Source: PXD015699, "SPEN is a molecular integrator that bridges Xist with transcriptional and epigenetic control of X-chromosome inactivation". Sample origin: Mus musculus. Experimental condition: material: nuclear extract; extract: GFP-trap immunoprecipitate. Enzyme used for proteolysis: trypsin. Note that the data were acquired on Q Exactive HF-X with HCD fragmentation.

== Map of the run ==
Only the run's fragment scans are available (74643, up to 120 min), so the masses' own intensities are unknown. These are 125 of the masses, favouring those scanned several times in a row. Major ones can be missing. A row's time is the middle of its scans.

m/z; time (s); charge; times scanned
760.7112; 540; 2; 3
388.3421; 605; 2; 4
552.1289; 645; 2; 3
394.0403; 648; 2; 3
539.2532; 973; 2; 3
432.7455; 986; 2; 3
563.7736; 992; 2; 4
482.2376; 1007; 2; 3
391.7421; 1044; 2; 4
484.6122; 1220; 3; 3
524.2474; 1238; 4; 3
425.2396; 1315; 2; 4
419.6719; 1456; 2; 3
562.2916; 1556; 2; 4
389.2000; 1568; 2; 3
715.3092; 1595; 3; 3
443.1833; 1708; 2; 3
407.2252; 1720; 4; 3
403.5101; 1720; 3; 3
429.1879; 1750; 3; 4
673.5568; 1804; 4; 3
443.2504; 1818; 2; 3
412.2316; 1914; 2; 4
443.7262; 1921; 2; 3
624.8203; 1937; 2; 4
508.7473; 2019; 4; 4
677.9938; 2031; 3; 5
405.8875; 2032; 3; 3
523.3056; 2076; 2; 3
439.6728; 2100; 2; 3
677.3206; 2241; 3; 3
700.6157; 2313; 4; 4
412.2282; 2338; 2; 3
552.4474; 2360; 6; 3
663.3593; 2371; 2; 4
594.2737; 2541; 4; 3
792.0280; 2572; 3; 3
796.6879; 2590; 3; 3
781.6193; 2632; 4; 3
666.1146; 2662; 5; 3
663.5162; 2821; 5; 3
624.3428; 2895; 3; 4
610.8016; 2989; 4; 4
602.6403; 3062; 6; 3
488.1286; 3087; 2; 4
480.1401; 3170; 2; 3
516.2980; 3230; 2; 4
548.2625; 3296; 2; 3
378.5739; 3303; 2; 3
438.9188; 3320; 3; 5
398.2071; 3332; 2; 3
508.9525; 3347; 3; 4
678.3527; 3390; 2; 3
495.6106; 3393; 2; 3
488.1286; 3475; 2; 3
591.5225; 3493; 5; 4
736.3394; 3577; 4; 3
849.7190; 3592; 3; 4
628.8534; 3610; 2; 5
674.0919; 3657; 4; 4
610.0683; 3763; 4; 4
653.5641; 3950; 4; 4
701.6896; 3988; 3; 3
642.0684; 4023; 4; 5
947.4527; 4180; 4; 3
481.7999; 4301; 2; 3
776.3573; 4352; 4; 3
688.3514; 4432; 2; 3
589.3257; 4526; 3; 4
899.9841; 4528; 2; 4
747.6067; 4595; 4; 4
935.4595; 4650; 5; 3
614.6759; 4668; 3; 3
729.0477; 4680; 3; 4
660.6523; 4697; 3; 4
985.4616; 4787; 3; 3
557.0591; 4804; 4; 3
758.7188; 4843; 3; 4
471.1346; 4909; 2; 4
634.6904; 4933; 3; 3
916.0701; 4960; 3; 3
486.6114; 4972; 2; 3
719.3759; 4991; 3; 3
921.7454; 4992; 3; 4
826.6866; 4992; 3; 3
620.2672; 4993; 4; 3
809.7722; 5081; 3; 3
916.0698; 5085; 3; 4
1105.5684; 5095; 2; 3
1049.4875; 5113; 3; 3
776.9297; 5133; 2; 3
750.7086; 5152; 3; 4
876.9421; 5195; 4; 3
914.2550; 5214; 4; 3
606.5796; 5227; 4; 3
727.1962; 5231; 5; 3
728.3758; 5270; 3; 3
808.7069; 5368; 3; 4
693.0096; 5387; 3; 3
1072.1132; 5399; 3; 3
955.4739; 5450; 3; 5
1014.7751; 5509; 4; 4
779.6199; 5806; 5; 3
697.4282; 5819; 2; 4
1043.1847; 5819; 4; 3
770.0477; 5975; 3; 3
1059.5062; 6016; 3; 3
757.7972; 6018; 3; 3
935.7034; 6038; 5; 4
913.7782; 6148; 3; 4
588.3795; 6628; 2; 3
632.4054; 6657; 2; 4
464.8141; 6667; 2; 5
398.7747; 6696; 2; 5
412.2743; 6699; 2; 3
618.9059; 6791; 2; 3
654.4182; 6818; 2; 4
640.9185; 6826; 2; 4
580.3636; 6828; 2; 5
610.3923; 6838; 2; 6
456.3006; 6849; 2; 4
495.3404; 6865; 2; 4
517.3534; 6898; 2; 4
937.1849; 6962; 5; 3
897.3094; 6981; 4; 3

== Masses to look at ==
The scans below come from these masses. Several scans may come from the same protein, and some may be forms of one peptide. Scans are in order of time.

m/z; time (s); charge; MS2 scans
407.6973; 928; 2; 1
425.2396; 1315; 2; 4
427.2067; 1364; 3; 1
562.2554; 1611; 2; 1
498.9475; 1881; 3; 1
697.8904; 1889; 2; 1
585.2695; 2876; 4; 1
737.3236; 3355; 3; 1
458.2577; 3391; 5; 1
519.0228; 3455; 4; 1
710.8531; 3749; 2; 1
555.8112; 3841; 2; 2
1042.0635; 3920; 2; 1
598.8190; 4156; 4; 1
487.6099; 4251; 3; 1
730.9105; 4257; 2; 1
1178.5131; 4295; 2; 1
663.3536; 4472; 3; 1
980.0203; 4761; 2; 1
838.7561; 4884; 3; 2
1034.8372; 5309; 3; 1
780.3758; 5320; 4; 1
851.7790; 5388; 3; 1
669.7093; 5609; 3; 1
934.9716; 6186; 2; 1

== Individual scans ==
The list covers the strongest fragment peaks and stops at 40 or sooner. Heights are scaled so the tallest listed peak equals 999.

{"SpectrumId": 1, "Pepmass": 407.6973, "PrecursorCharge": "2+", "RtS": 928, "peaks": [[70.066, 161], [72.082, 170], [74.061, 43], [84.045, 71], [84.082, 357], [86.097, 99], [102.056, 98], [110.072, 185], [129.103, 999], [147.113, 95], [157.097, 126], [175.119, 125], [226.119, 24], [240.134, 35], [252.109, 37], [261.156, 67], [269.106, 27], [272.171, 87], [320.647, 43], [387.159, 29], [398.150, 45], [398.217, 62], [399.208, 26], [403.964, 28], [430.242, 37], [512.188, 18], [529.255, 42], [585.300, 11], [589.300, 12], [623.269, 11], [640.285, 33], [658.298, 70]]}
Matched peaks: V immonium = 72.082, E-H2O immonium = 84.045, K-NH3 immonium = 84.082, E immonium = 102.056, H immonium = 110.072, a2 = 129.103, y1 = 147.113, b2 = 157.097, internal HN = 252.109, y2 = 261.156, internal MH = 269.106, y5-H2O++ = 320.647, internal EMH = 398.150, y3 = 398.217, y4 = 529.255, y5-H2O = 640.285, y5 = 658.298
Top hit: GVEMHNK, high

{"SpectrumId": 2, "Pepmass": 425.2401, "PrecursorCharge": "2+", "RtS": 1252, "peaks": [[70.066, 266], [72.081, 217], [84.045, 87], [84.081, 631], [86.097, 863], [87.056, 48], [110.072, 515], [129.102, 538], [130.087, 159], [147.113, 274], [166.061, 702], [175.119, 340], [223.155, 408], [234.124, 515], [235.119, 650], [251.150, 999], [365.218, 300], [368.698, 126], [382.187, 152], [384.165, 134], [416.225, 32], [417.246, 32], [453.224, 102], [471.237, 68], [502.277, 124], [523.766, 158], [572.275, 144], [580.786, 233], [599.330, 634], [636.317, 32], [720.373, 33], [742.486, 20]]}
Matched peaks: P immonium = 70.066, K-NH3 immonium = 84.081, L/I immonium = 86.097, H immonium = 110.072, y1-H2O = 129.102, y1-NH3 = 130.087, y1 = 147.113, a2 = 223.155, internal HP = 235.119, b2 = 251.150, y3 = 365.218, y6++ = 368.698, internal PHF = 382.187, internal PHFA = 453.224, y4 = 502.277, y5 = 599.330
Top hit: LHPHFAK, fairly high

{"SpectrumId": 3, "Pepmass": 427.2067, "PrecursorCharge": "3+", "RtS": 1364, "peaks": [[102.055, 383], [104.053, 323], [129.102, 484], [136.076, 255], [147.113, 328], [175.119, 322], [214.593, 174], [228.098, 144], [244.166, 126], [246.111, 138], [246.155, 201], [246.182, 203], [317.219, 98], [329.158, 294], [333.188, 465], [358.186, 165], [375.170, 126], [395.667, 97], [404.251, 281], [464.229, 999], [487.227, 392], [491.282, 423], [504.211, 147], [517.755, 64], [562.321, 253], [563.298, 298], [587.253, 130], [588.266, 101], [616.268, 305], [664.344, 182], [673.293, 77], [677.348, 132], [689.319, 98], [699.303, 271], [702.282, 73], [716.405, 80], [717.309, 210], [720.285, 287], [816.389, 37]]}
Matched peaks: E immonium = 102.055, M immonium = 104.053, y1 = 175.119, y2 = 246.155, y3 = 333.188, b3 = 358.186, y4 = 464.229, b4 = 487.227, y5 = 563.298, b5 = 616.268, y6 = 664.344, a6 = 689.319, b6-H2O = 699.303, b6 = 717.309, b7 = 816.389
Top hit: RSNEETVMSAR, high
Another precursor seems to contribute: KMDETDASSAVK (3+, m/z 427.87): y1 = 147.113, y2 = 246.182, y3 = 317.219, b3 = 375.170, y4 = 404.251, y5 = 491.282, b4 = 504.211, y6 = 562.321, y7 = 677.348, b6 = 720.285

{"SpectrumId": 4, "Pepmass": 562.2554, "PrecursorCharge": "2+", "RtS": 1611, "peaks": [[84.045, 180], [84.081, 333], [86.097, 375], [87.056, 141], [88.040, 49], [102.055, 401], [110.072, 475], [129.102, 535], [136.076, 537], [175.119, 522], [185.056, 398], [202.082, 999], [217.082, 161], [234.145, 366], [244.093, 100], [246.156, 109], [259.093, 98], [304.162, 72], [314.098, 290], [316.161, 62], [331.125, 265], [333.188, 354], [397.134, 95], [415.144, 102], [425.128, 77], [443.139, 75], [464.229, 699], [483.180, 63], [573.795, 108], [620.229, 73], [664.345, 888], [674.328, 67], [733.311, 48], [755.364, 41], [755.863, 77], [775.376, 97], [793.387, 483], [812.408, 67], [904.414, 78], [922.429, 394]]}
Against scan 3, this peptide measures about 156.10 Da lighter. Recurring here: that scan's y1, y2, y3, y4 and y6. Shifted by that mass: that scan's b3 to 202.082 (b2 here), b4 to 331.125 (b3 here).
Matched peaks: E-H2O immonium = 84.045, N immonium = 87.056, E immonium = 102.055, y1 = 175.119, b2-NH3 = 185.056, b2 = 202.082, internal NE = 244.093, y2 = 246.156, internal EE = 259.093, b3-NH3 = 314.098, y3-NH3 = 316.161, b3 = 331.125, y3 = 333.188, b4-NH3 = 443.139, y4 = 464.229, y6 = 664.345, y7-H2O = 775.376, y7 = 793.387, y8-H2O = 904.414, y8 = 922.429
Top hit: SNEETVMSAR, high

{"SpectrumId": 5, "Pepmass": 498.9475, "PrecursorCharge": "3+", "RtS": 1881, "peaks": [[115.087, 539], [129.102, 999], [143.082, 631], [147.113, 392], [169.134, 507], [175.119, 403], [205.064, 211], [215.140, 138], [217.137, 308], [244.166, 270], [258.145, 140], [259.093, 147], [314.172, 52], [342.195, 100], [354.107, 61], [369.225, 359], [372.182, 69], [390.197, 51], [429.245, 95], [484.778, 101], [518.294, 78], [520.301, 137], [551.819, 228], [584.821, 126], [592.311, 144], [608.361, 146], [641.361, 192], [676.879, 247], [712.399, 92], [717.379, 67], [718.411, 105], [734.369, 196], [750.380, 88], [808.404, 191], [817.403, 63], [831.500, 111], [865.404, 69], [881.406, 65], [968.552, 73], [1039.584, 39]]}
Matched peaks: a2 = 115.087, y1-H2O = 129.102, b2 = 143.082, y1 = 147.113, y2-NH3 = 258.145, internal ALE = 314.172, y8++ = 484.778, y9++ = 520.301, y10++ = 584.821, y11++ = 641.361, y12++ = 676.879, y13++ = 712.399, y6 = 718.411, y7 = 831.500, y8 = 968.552, y9 = 1039.584
Top hit: AAALEAHLDVTKQK, high
Another precursor seems to contribute: LM(+15.99)EEIMSEKENK (3+, m/z 499.57): y3 = 390.197, y4 = 518.294, y6 = 734.369, y7 = 865.404

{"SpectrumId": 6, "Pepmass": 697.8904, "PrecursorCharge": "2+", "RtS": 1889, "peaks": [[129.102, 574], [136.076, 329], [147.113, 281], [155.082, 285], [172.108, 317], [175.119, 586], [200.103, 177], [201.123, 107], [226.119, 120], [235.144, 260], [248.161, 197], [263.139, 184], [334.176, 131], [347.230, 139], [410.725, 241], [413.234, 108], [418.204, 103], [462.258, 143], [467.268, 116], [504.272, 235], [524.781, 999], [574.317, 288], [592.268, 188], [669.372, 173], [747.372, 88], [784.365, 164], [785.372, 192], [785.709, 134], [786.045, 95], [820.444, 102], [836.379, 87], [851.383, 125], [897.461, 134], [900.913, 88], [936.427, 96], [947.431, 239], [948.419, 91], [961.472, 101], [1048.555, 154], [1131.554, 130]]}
Matched peaks: y1-H2O = 129.102, y1 = 147.113, y2 = 248.161, y3 = 347.230, b8++ = 410.725, y4 = 462.258, b9++ = 467.268, b10++ = 524.781, b11++ = 574.317, b8 = 820.444, b10 = 1048.555
Top hit: RAAALEAHLDVTK, fairly high

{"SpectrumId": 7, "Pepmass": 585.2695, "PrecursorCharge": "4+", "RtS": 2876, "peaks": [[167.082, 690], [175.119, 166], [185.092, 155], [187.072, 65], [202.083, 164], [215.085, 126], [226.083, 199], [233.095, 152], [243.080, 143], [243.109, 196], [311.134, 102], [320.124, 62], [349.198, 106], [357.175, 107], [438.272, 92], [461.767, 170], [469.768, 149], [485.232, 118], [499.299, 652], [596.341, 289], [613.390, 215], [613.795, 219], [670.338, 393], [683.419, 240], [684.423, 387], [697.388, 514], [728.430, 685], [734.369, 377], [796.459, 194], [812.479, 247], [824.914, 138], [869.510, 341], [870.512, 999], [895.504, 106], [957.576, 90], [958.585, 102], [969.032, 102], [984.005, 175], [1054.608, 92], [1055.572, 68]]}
Matched peaks: a2 = 233.095, b2-H2O = 243.080, y6++ = 349.198, y3 = 438.272, y5 = 596.341, y6 = 697.388, y7 = 796.459, y14++ = 824.914
Top hit: EMENGEFDDKEAFVTSAYKK, fairly high

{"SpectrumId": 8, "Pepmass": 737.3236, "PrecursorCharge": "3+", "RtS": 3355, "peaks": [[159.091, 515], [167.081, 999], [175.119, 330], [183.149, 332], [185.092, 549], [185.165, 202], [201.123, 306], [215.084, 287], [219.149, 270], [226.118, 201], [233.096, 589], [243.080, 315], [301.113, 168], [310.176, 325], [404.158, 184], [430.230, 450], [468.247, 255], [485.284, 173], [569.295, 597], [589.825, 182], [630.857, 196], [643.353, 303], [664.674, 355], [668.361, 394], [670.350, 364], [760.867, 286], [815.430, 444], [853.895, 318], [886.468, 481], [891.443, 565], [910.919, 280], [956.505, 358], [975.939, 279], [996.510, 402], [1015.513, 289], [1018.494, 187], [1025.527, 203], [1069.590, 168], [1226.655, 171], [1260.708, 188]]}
Against scan 7, the neutral mass is about 128.10 Da lighter. Shifted by that mass, divided by the ion's charge: that scan's y3 to 310.176 (y2 here), y5 to 468.247 (y4 here), y6 to 569.295 (y5 here), y7 to 668.361 (y6 here), y14++ to 760.867 (y13++ here).
Matched peaks: a2 = 233.096, b2-H2O = 243.080, internal ENG = 301.113, y2 = 310.176, y4 = 468.247, y5 = 569.295, y6 = 668.361, y13++ = 760.867, y7 = 815.430, y15++ = 853.895, y8 = 886.468, y16++ = 910.919, y9 = 1015.513
Top hit: EMENGEFDDKEAFVTSAYK, high

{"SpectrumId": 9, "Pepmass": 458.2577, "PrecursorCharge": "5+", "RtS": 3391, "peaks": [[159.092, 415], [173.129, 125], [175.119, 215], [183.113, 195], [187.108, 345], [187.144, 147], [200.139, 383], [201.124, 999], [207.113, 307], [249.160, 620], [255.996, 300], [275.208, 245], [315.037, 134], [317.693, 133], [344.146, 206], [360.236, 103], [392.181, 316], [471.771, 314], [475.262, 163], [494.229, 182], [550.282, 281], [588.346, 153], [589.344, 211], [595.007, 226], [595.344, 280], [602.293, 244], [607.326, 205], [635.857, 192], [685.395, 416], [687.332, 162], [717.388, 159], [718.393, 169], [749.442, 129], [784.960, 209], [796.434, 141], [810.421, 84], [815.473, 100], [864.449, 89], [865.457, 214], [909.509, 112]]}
Matched peaks: a2 = 249.160, y2 = 275.208, internal DID = 344.146, b3 = 392.181, y8++ = 471.771, y16+++ = 595.007, y16+++ isotope = 595.344, y11++ = 635.857, y12++ = 685.395, y13++ = 749.442, y14++ = 784.960
Top hit: LYDIDVAKVNTLIRPDGEKK, fairly high

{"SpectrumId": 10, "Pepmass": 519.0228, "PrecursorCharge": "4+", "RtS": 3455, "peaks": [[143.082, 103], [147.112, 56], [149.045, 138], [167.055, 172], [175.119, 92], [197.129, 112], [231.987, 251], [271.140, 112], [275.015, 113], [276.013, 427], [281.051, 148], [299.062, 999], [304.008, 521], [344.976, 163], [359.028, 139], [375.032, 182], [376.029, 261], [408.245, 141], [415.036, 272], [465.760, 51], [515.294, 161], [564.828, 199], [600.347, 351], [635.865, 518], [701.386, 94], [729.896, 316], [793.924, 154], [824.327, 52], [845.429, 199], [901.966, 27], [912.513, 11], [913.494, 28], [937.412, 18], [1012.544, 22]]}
Matched peaks: b2 = 143.082, y1 = 175.119, b3 = 271.140, y6++ = 408.245, y7++ = 465.760, y8++ = 515.294, y9++ = 564.828, y10++ = 600.347, y11++ = 635.865, y12++ = 701.386, y13++ = 729.896, y15++ = 793.924, y16++ = 845.429, y17++ = 901.966, y7-NH3 = 913.494, y8-NH3 = 1012.544
Top hit: AAQLCGAGMAAVVDKIRENR, high

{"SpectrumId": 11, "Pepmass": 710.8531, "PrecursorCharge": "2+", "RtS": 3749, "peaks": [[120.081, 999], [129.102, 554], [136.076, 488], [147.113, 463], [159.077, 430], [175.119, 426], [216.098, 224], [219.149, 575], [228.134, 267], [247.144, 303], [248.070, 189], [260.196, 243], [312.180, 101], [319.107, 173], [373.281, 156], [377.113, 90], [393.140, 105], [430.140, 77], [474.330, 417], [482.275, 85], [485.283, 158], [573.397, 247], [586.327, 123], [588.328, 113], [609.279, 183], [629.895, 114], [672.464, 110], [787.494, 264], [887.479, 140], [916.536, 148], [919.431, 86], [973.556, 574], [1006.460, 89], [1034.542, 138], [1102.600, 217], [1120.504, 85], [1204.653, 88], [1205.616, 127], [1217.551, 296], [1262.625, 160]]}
Matched peaks: y1-H2O = 129.102, y1 = 147.113, b2 = 159.077, b3 = 216.098, internal SGC = 248.070, y2 = 260.196, b4 = 319.107, y3 = 373.281, internal SGCE = 377.113, b5-H2O = 430.140, y4 = 474.330, y5 = 573.397, y6 = 672.464, y7 = 787.494, y8 = 916.536, y9 = 973.556, y10 = 1102.600, y11 = 1205.616, y12 = 1262.625
Top hit: ASGCEGEDVVTLLK, high

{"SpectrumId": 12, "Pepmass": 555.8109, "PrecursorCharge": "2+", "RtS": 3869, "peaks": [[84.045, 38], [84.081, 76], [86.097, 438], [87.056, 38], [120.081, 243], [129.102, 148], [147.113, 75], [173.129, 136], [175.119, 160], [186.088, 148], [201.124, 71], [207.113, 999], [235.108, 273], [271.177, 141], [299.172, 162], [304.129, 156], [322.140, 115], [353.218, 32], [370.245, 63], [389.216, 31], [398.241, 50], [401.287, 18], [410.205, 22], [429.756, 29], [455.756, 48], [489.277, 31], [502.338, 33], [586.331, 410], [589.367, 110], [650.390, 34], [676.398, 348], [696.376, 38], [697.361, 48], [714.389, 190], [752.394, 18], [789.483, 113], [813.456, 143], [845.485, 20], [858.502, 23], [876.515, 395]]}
Matched peaks: L/I immonium = 86.097, F immonium = 120.081, internal SL-CO = 173.129, y1 = 175.119, internal SL = 201.124, a2 = 207.113, b2 = 235.108, y2-NH3 = 271.177, b3-H2O = 304.129, b3 = 322.140, y3 = 401.287, y8-H2O++ = 429.756, y4 = 502.338, y5 = 589.367, y6 = 676.398, y7 = 789.483, y8-H2O = 858.502, y8 = 876.515
Top hit: SFSLSSTLLR, high

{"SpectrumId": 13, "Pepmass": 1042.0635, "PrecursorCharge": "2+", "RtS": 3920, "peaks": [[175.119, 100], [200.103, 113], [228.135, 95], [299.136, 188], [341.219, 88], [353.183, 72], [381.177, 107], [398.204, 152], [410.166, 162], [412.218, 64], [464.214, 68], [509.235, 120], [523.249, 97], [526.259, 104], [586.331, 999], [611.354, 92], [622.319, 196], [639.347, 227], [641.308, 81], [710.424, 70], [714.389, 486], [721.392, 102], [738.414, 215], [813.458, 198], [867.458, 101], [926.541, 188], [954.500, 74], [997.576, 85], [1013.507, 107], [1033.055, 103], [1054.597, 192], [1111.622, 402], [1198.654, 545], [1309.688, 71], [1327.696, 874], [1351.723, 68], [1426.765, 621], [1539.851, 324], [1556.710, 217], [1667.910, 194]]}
Matched peaks: no ion series assigned
Top hit: no reliable match

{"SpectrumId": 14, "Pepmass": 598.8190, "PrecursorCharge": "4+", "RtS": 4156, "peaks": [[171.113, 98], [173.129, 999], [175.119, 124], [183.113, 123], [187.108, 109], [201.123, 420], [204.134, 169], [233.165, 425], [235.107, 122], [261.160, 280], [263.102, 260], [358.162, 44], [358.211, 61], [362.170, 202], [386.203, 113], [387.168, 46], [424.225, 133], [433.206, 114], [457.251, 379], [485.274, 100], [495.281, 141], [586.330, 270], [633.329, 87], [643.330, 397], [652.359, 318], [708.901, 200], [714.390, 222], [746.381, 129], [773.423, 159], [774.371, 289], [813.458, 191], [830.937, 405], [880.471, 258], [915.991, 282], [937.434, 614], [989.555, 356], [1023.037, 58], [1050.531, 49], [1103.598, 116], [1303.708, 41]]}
Matched peaks: internal VA = 171.113, a2 = 173.129, b2-H2O = 183.113, b2 = 201.123, internal FD-CO = 235.107, internal FD = 263.102, internal DEL = 358.162, internal VFD = 362.170, internal FDVA = 433.206, y8++ = 495.281, b6 = 633.329, y11++ = 652.359, y12++ = 708.901, y13++ = 773.423, y14++ = 830.937, y15++ = 880.471, y16++ = 915.991, y8 = 989.555, y18++ = 1023.037, y9 = 1103.598, y11 = 1303.708
Top hit: TVFDVAVDELSLNPGKQRFEK, high

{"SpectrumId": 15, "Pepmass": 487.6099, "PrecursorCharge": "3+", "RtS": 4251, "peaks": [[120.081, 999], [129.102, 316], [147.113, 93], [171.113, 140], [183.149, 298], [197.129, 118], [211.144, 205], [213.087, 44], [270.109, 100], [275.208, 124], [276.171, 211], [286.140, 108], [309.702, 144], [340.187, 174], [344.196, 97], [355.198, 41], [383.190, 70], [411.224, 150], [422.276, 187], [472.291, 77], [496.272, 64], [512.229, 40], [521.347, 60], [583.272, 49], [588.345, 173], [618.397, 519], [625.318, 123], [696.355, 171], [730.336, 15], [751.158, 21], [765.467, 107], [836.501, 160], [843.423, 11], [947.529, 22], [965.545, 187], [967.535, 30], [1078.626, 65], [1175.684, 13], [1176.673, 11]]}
Matched peaks: F immonium = 120.081, y1-H2O = 129.102, y1 = 147.113, b2 = 171.113, internal PL-CO = 183.149, internal PV = 197.129, internal PL = 211.144, internal DP = 213.087, internal GDP = 270.109, y2 = 275.208, internal FK = 276.171, b3 = 286.140, y5++ = 309.702, internal PLE = 340.187, internal FPV = 344.196, a4 = 355.198, b4 = 383.190, internal PLEA = 411.224, y3 = 422.276, internal PVFK = 472.291, b5 = 496.272, y4 = 521.347, y10++ = 588.345, y5 = 618.397, b6 = 625.318, b7 = 696.355, y6 = 765.467, y7 = 836.501, b8 = 843.423, y8-H2O = 947.529, y8 = 965.545, y9 = 1078.626, y10 = 1175.684
Top hit: LGDPLEAFPVFKK, high

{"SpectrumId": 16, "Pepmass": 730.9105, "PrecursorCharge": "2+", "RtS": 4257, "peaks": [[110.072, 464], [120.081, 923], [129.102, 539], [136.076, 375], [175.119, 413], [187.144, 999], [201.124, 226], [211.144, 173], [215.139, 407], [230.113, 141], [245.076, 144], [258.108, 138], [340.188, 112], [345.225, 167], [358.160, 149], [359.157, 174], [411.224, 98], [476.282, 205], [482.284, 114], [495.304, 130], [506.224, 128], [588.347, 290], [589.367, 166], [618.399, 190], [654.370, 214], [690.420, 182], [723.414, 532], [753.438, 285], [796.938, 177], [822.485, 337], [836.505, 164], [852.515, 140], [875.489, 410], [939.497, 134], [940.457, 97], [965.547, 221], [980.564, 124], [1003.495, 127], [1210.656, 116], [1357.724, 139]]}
The same neutral mass as scan 15, at another charge and at about the same time. Recurring here: that scan's y5, y7, y8 and y10++.
Matched peaks: F immonium = 120.081, y1-H2O = 129.102, y10++ = 588.347, y5 = 618.399, y7 = 836.505, y8 = 965.547
Top hit: LGDPLEAFPVFKK, fairly high

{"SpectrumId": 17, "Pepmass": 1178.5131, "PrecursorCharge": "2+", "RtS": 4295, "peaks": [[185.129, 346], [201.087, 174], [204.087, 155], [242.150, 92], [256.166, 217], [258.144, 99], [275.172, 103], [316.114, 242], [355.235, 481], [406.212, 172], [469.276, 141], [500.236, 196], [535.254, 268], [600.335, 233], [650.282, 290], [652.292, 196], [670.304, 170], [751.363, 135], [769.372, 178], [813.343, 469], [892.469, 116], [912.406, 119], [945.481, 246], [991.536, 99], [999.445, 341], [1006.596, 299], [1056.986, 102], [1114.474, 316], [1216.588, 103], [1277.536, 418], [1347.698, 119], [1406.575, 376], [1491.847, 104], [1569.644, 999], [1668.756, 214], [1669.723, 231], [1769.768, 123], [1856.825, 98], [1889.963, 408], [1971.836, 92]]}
Matched peaks: b2 = 185.129, internal AE = 201.087, b3 = 256.166, y2-NH3 = 258.144, y2 = 275.172, internal AED = 316.114, y3 = 406.212, b5 = 500.236, y4 = 535.254, y5 = 650.282, b7-H2O = 670.304, b8-H2O = 769.372, y6 = 813.343, y7 = 912.406, y8 = 999.445, y9 = 1114.474, y10 = 1277.536, y11 = 1406.575, y12 = 1569.644, y14 = 1769.768
Top hit: ALAEDSTVYEYDSVYDEMQK, high

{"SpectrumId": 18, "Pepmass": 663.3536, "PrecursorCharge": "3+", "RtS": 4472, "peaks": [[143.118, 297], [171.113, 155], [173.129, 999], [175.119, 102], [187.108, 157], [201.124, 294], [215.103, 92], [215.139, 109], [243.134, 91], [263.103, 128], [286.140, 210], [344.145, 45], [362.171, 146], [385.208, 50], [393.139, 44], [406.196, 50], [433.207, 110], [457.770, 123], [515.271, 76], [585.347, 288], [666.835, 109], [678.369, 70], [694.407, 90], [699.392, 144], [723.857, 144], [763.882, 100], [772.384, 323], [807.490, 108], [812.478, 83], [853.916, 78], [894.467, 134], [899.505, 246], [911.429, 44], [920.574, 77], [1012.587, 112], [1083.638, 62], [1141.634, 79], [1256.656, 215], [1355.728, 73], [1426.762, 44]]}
Relative to scan 14, this peptide measures about 404.21 Da lighter. Recurring here: that scan's b2. Shifted by that mass, divided by the ion's charge: scan 14's y8 to 585.347 (y5 here), y9 to 699.392 (y6 here), y11 to 899.505 (y8 here), y15++ to 678.369 (y12++ here).
Matched peaks: internal VA-CO = 143.118, internal VA = 171.113, a2 = 173.129, y1 = 175.119, internal DV-CO = 187.108, b2 = 201.124, internal DV = 215.103, internal FD = 263.103, internal DVA = 286.140, internal VDE = 344.145, internal VFD = 362.171, internal DVAV = 385.208, internal FDVA = 433.207, y5 = 585.347, y12++ = 678.369, y6 = 699.392, y7 = 812.478, y16++ = 894.467, y8 = 899.505, y9 = 1012.587, y10 = 1141.634, y11 = 1256.656, y12 = 1355.728, y13 = 1426.762
Top hit: TVFDVAVDELSLNPGKQR, high
Another precursor seems to contribute: ELYLLFRPFK (2+, m/z 663.38): b2 = 243.134, b3 = 406.196, y5 = 694.407, y6 = 807.490, y7 = 920.574, y8 = 1083.638

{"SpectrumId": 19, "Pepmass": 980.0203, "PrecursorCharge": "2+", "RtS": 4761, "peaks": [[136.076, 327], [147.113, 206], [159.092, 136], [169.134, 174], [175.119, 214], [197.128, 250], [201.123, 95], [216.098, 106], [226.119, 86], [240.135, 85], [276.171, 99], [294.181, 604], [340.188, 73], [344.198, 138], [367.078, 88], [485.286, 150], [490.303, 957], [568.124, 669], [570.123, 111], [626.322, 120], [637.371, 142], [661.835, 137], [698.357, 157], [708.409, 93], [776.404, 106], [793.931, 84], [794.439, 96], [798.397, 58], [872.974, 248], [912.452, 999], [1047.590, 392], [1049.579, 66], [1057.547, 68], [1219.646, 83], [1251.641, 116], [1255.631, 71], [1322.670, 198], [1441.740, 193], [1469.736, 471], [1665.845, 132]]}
Matched peaks: y1 = 147.113, internal PV-CO = 169.134, internal PV = 197.128, y2-H2O = 276.171, y2 = 294.181, internal PLE = 340.188, internal FPV = 344.198, y4 = 490.303, b12++ = 626.322, y5 = 637.371, b13++ = 661.835, y6 = 708.409, y16++ = 872.974, b9 = 912.452, y9 = 1047.590, y11 = 1219.646, b12 = 1251.641, b13 = 1322.670, a14 = 1441.740, b14 = 1469.736, b16 = 1665.845
Top hit: VDAANRLGDPLEAFPVFK, fairly high

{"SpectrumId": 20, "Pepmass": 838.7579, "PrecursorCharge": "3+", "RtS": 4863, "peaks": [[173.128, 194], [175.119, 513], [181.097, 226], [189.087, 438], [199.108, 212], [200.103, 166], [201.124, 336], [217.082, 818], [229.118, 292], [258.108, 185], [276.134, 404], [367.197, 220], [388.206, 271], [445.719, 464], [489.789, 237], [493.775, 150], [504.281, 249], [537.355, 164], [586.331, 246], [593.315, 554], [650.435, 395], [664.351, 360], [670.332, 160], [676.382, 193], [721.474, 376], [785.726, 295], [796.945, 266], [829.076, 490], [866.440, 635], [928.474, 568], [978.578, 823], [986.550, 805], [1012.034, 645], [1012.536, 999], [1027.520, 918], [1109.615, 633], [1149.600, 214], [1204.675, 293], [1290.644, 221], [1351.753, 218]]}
Matched peaks: y1 = 175.119, a2 = 189.087, b2 = 217.082, y5 = 593.315, y6 = 664.351, y12++ = 676.382, y14++ = 796.945, y18++ = 1012.034, y18++ isotope = 1012.536, y20++ = 1149.600, y11 = 1204.675, y12 = 1351.753
Top hit: SEFQDSDLLQFLGLEKAPSPHR, fairly high

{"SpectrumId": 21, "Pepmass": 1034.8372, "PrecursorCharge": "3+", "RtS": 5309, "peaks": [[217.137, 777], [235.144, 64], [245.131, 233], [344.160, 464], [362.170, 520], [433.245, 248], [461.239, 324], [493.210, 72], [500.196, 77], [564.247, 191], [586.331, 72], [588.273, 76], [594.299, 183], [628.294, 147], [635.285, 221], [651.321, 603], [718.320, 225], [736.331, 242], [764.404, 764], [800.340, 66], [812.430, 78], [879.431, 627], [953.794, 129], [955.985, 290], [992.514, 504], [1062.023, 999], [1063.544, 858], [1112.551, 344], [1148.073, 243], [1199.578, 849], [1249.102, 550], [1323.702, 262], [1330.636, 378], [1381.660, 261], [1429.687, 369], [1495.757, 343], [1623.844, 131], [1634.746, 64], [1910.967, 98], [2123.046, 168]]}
Matched peaks: a2 = 217.137, b2 = 245.131, internal PTY-H2O = 344.160, internal PTY = 362.170, internal PTYV = 461.239, internal PDGTE = 500.196, internal PTYVC = 564.247, y5 = 594.299, internal PDGTEK = 628.294, internal PTYVCA = 635.285, y6 = 651.321, y7 = 764.404, y15++ = 812.430, y8 = 879.431, y18++ = 955.985, y9 = 992.514, y20++ = 1062.023, y10 = 1063.544, y22++ = 1148.073, y23++ = 1199.578, y24++ = 1249.102, y12 = 1323.702, y25++ = 1330.636, y27++ = 1429.687, y14 = 1495.757, y15 = 1623.844, y18 = 1910.967, y20 = 2123.046
Top hit: MLPTYVCATPDGTEKGDFLALDLGGTNFR, high

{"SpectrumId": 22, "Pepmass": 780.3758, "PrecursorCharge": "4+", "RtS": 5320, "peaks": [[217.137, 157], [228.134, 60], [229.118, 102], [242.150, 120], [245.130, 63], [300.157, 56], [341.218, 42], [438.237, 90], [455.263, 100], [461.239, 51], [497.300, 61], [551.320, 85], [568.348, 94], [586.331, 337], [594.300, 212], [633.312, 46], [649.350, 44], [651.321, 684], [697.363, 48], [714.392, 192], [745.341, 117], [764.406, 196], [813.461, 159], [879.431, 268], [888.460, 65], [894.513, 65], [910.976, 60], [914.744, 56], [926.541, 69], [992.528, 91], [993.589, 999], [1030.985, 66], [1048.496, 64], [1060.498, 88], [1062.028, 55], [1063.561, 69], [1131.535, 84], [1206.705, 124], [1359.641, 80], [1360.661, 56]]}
Against scan 21, the neutral mass is about 15.98 Da heavier. The peaks in common include scan 21's y5, y6, y7, y8, y9, y10 and y20++.
Matched peaks: internal LGG = 228.134, internal ALD = 300.157, internal PTYV = 461.239, y5 = 594.300, y6-H2O = 633.312, y6 = 651.321, y7 = 764.406, y8 = 879.431, y9 = 992.528, y20++ = 1062.028, y10 = 1063.561
Top hit: M(+15.99)LPTYVCATPDGTEKGDFLALDLGGTNFR, fairly high

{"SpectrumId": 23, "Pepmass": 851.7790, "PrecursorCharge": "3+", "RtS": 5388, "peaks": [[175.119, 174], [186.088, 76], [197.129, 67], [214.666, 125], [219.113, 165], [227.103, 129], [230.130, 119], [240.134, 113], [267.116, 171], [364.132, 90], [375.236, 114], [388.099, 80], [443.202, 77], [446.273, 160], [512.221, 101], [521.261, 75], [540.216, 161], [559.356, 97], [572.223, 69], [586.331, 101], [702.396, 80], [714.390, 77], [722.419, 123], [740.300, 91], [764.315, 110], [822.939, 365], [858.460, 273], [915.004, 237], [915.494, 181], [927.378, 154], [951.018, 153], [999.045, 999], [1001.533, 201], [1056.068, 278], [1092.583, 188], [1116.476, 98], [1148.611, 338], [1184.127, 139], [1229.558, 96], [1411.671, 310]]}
Matched peaks: y1 = 175.119, internal AN = 186.088, internal PV = 197.129, a2 = 230.130, b5 = 443.202, b6-NH3 = 540.216, y14++ = 822.939, y15++ = 858.460, y16++ = 915.004, y18++ = 999.045, y19++ = 1056.068, y9 = 1092.583, y22++ = 1148.611, y23++ = 1184.127
Top hit: WAGGANPALAPVLQDFEATIAERR, fairly high

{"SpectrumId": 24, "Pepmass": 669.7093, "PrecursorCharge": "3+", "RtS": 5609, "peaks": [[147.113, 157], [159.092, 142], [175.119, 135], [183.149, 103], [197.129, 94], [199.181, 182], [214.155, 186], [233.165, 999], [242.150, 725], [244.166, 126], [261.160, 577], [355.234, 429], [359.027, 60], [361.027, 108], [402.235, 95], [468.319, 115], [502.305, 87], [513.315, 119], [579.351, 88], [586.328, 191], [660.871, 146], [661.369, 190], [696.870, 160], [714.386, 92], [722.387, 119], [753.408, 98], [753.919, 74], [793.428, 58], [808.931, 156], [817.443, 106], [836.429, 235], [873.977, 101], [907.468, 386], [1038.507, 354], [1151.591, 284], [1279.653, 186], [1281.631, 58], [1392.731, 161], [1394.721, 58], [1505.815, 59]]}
Matched peaks: y1 = 147.113, internal IQ-CO = 214.155, a2 = 233.165, internal IQ = 242.150, b2 = 261.160, internal LIQ = 355.234, internal LIQI = 468.319, b4 = 502.305, y12++ = 696.870, y6 = 722.387, y13++ = 753.408, y14-NH3++ = 808.931, y14++ = 817.443, y7 = 836.429, y15++ = 873.977, y8 = 907.468, y9 = 1038.507, y10 = 1151.591, y11 = 1279.653, y12 = 1392.731, y13 = 1505.815
Top hit: FLIQILQLMANSTQMKK, high

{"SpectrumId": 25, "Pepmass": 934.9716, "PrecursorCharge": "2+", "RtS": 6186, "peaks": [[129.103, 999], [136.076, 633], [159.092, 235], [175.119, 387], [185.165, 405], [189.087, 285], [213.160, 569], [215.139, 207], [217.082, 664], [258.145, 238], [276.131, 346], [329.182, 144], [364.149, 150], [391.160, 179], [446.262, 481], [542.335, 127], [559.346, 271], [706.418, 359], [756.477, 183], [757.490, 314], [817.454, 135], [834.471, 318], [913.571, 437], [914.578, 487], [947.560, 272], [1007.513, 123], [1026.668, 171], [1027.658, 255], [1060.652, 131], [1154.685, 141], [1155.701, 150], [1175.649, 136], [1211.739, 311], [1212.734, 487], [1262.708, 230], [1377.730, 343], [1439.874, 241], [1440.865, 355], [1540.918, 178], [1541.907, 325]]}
Against scan 20, this peptide measures about 645.32 Da lighter. Recurring here: scan 20's b2. Shifted by that mass: scan 20's y11 to 559.346 (y5 here), y12 to 706.418 (y6 here).
Matched peaks: y1-H2O = 129.103, a2 = 189.087, b2 = 217.082, y2-H2O = 258.145, b3 = 364.149, internal FQD = 391.160, y4 = 446.262, y5 = 559.346, y6 = 706.418, y7-NH3 = 817.454, y7 = 834.471, y8 = 947.560, y9 = 1060.652, y10 = 1175.649, y11 = 1262.708, y12 = 1377.730
Top hit: SEFQDSDLLQFLGLEK, high

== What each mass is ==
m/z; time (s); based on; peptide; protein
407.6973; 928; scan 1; GVEMHNK; Hk2
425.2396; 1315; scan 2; LHPHFAK; Hk2
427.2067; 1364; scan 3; RSNEETVMSAR; Nsrp1
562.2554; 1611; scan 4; SNEETVMSAR; Nsrp1
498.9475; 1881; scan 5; AAALEAHLDVTKQK; Nsrp1
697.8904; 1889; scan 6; RAAALEAHLDVTK; Nsrp1
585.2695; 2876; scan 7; EMENGEFDDKEAFVTSAYKK; Nsrp1
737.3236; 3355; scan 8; EMENGEFDDKEAFVTSAYK; Nsrp1
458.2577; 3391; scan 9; LYDIDVAKVNTLIRPDGEKK; Rpl23a
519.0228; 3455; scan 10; AAQLCGAGMAAVVDKIRENR; Hk2
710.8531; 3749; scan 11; ASGCEGEDVVTLLK; Hk2
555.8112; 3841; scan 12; SFSLSSTLLR; Znf48
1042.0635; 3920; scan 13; unassigned; -
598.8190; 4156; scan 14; TVFDVAVDELSLNPGKQRFEK; Hk2
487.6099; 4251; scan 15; LGDPLEAFPVFKK; Naa40
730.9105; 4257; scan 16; LGDPLEAFPVFKK; Naa40
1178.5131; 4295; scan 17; ALAEDSTVYEYDSVYDEMQK; Nsrp1
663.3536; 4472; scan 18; TVFDVAVDELSLNPGKQR; Hk2
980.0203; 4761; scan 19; VDAANRLGDPLEAFPVFK; Naa40
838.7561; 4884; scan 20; SEFQDSDLLQFLGLEKAPSPHR; Gdf3
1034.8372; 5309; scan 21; MLPTYVCATPDGTEKGDFLALDLGGTNFR; Hk2
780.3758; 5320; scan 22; M(+15.99)LPTYVCATPDGTEKGDFLALDLGGTNFR; Hk2
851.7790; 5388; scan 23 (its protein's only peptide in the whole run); WAGGANPALAPVLQDFEATIAERR; Smg1 (rests on one peptide)
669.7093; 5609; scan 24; FLIQILQLMANSTQMKK; Naa40
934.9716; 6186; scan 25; SEFQDSDLLQFLGLEK; Gdf3

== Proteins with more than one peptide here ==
- Scans 1, 2, 10, 11, 14, 18, 21 and 22: 7 peptides of Hexokinase-2 (Hk2, O08528). These scans cover residues 511-539, 552-558, 625-638, 723-743, 830-849 and 867-873 of its 917 residues.
- Scans 3, 4, 5, 6, 7, 8 and 17: 7 peptides of Nuclear speckle splicing regulatory protein 1 (Nsrp1, Q5NCR9). These scans cover residues 64-83, 130-149, 163-177 and 510-520 of its 542 residues.
- Scans 15, 16, 19 and 24: 3 peptides of N-alpha-acetyltransferase 40 (Naa40, Q8VE10). These scans cover residues 29-47 and 154-170 of its 237 residues.
- Scans 20 and 25: 2 peptides of Growth/differentiation factor 3 (Gdf3, Q07104). These scans cover residues 23-44 of its 366 residues.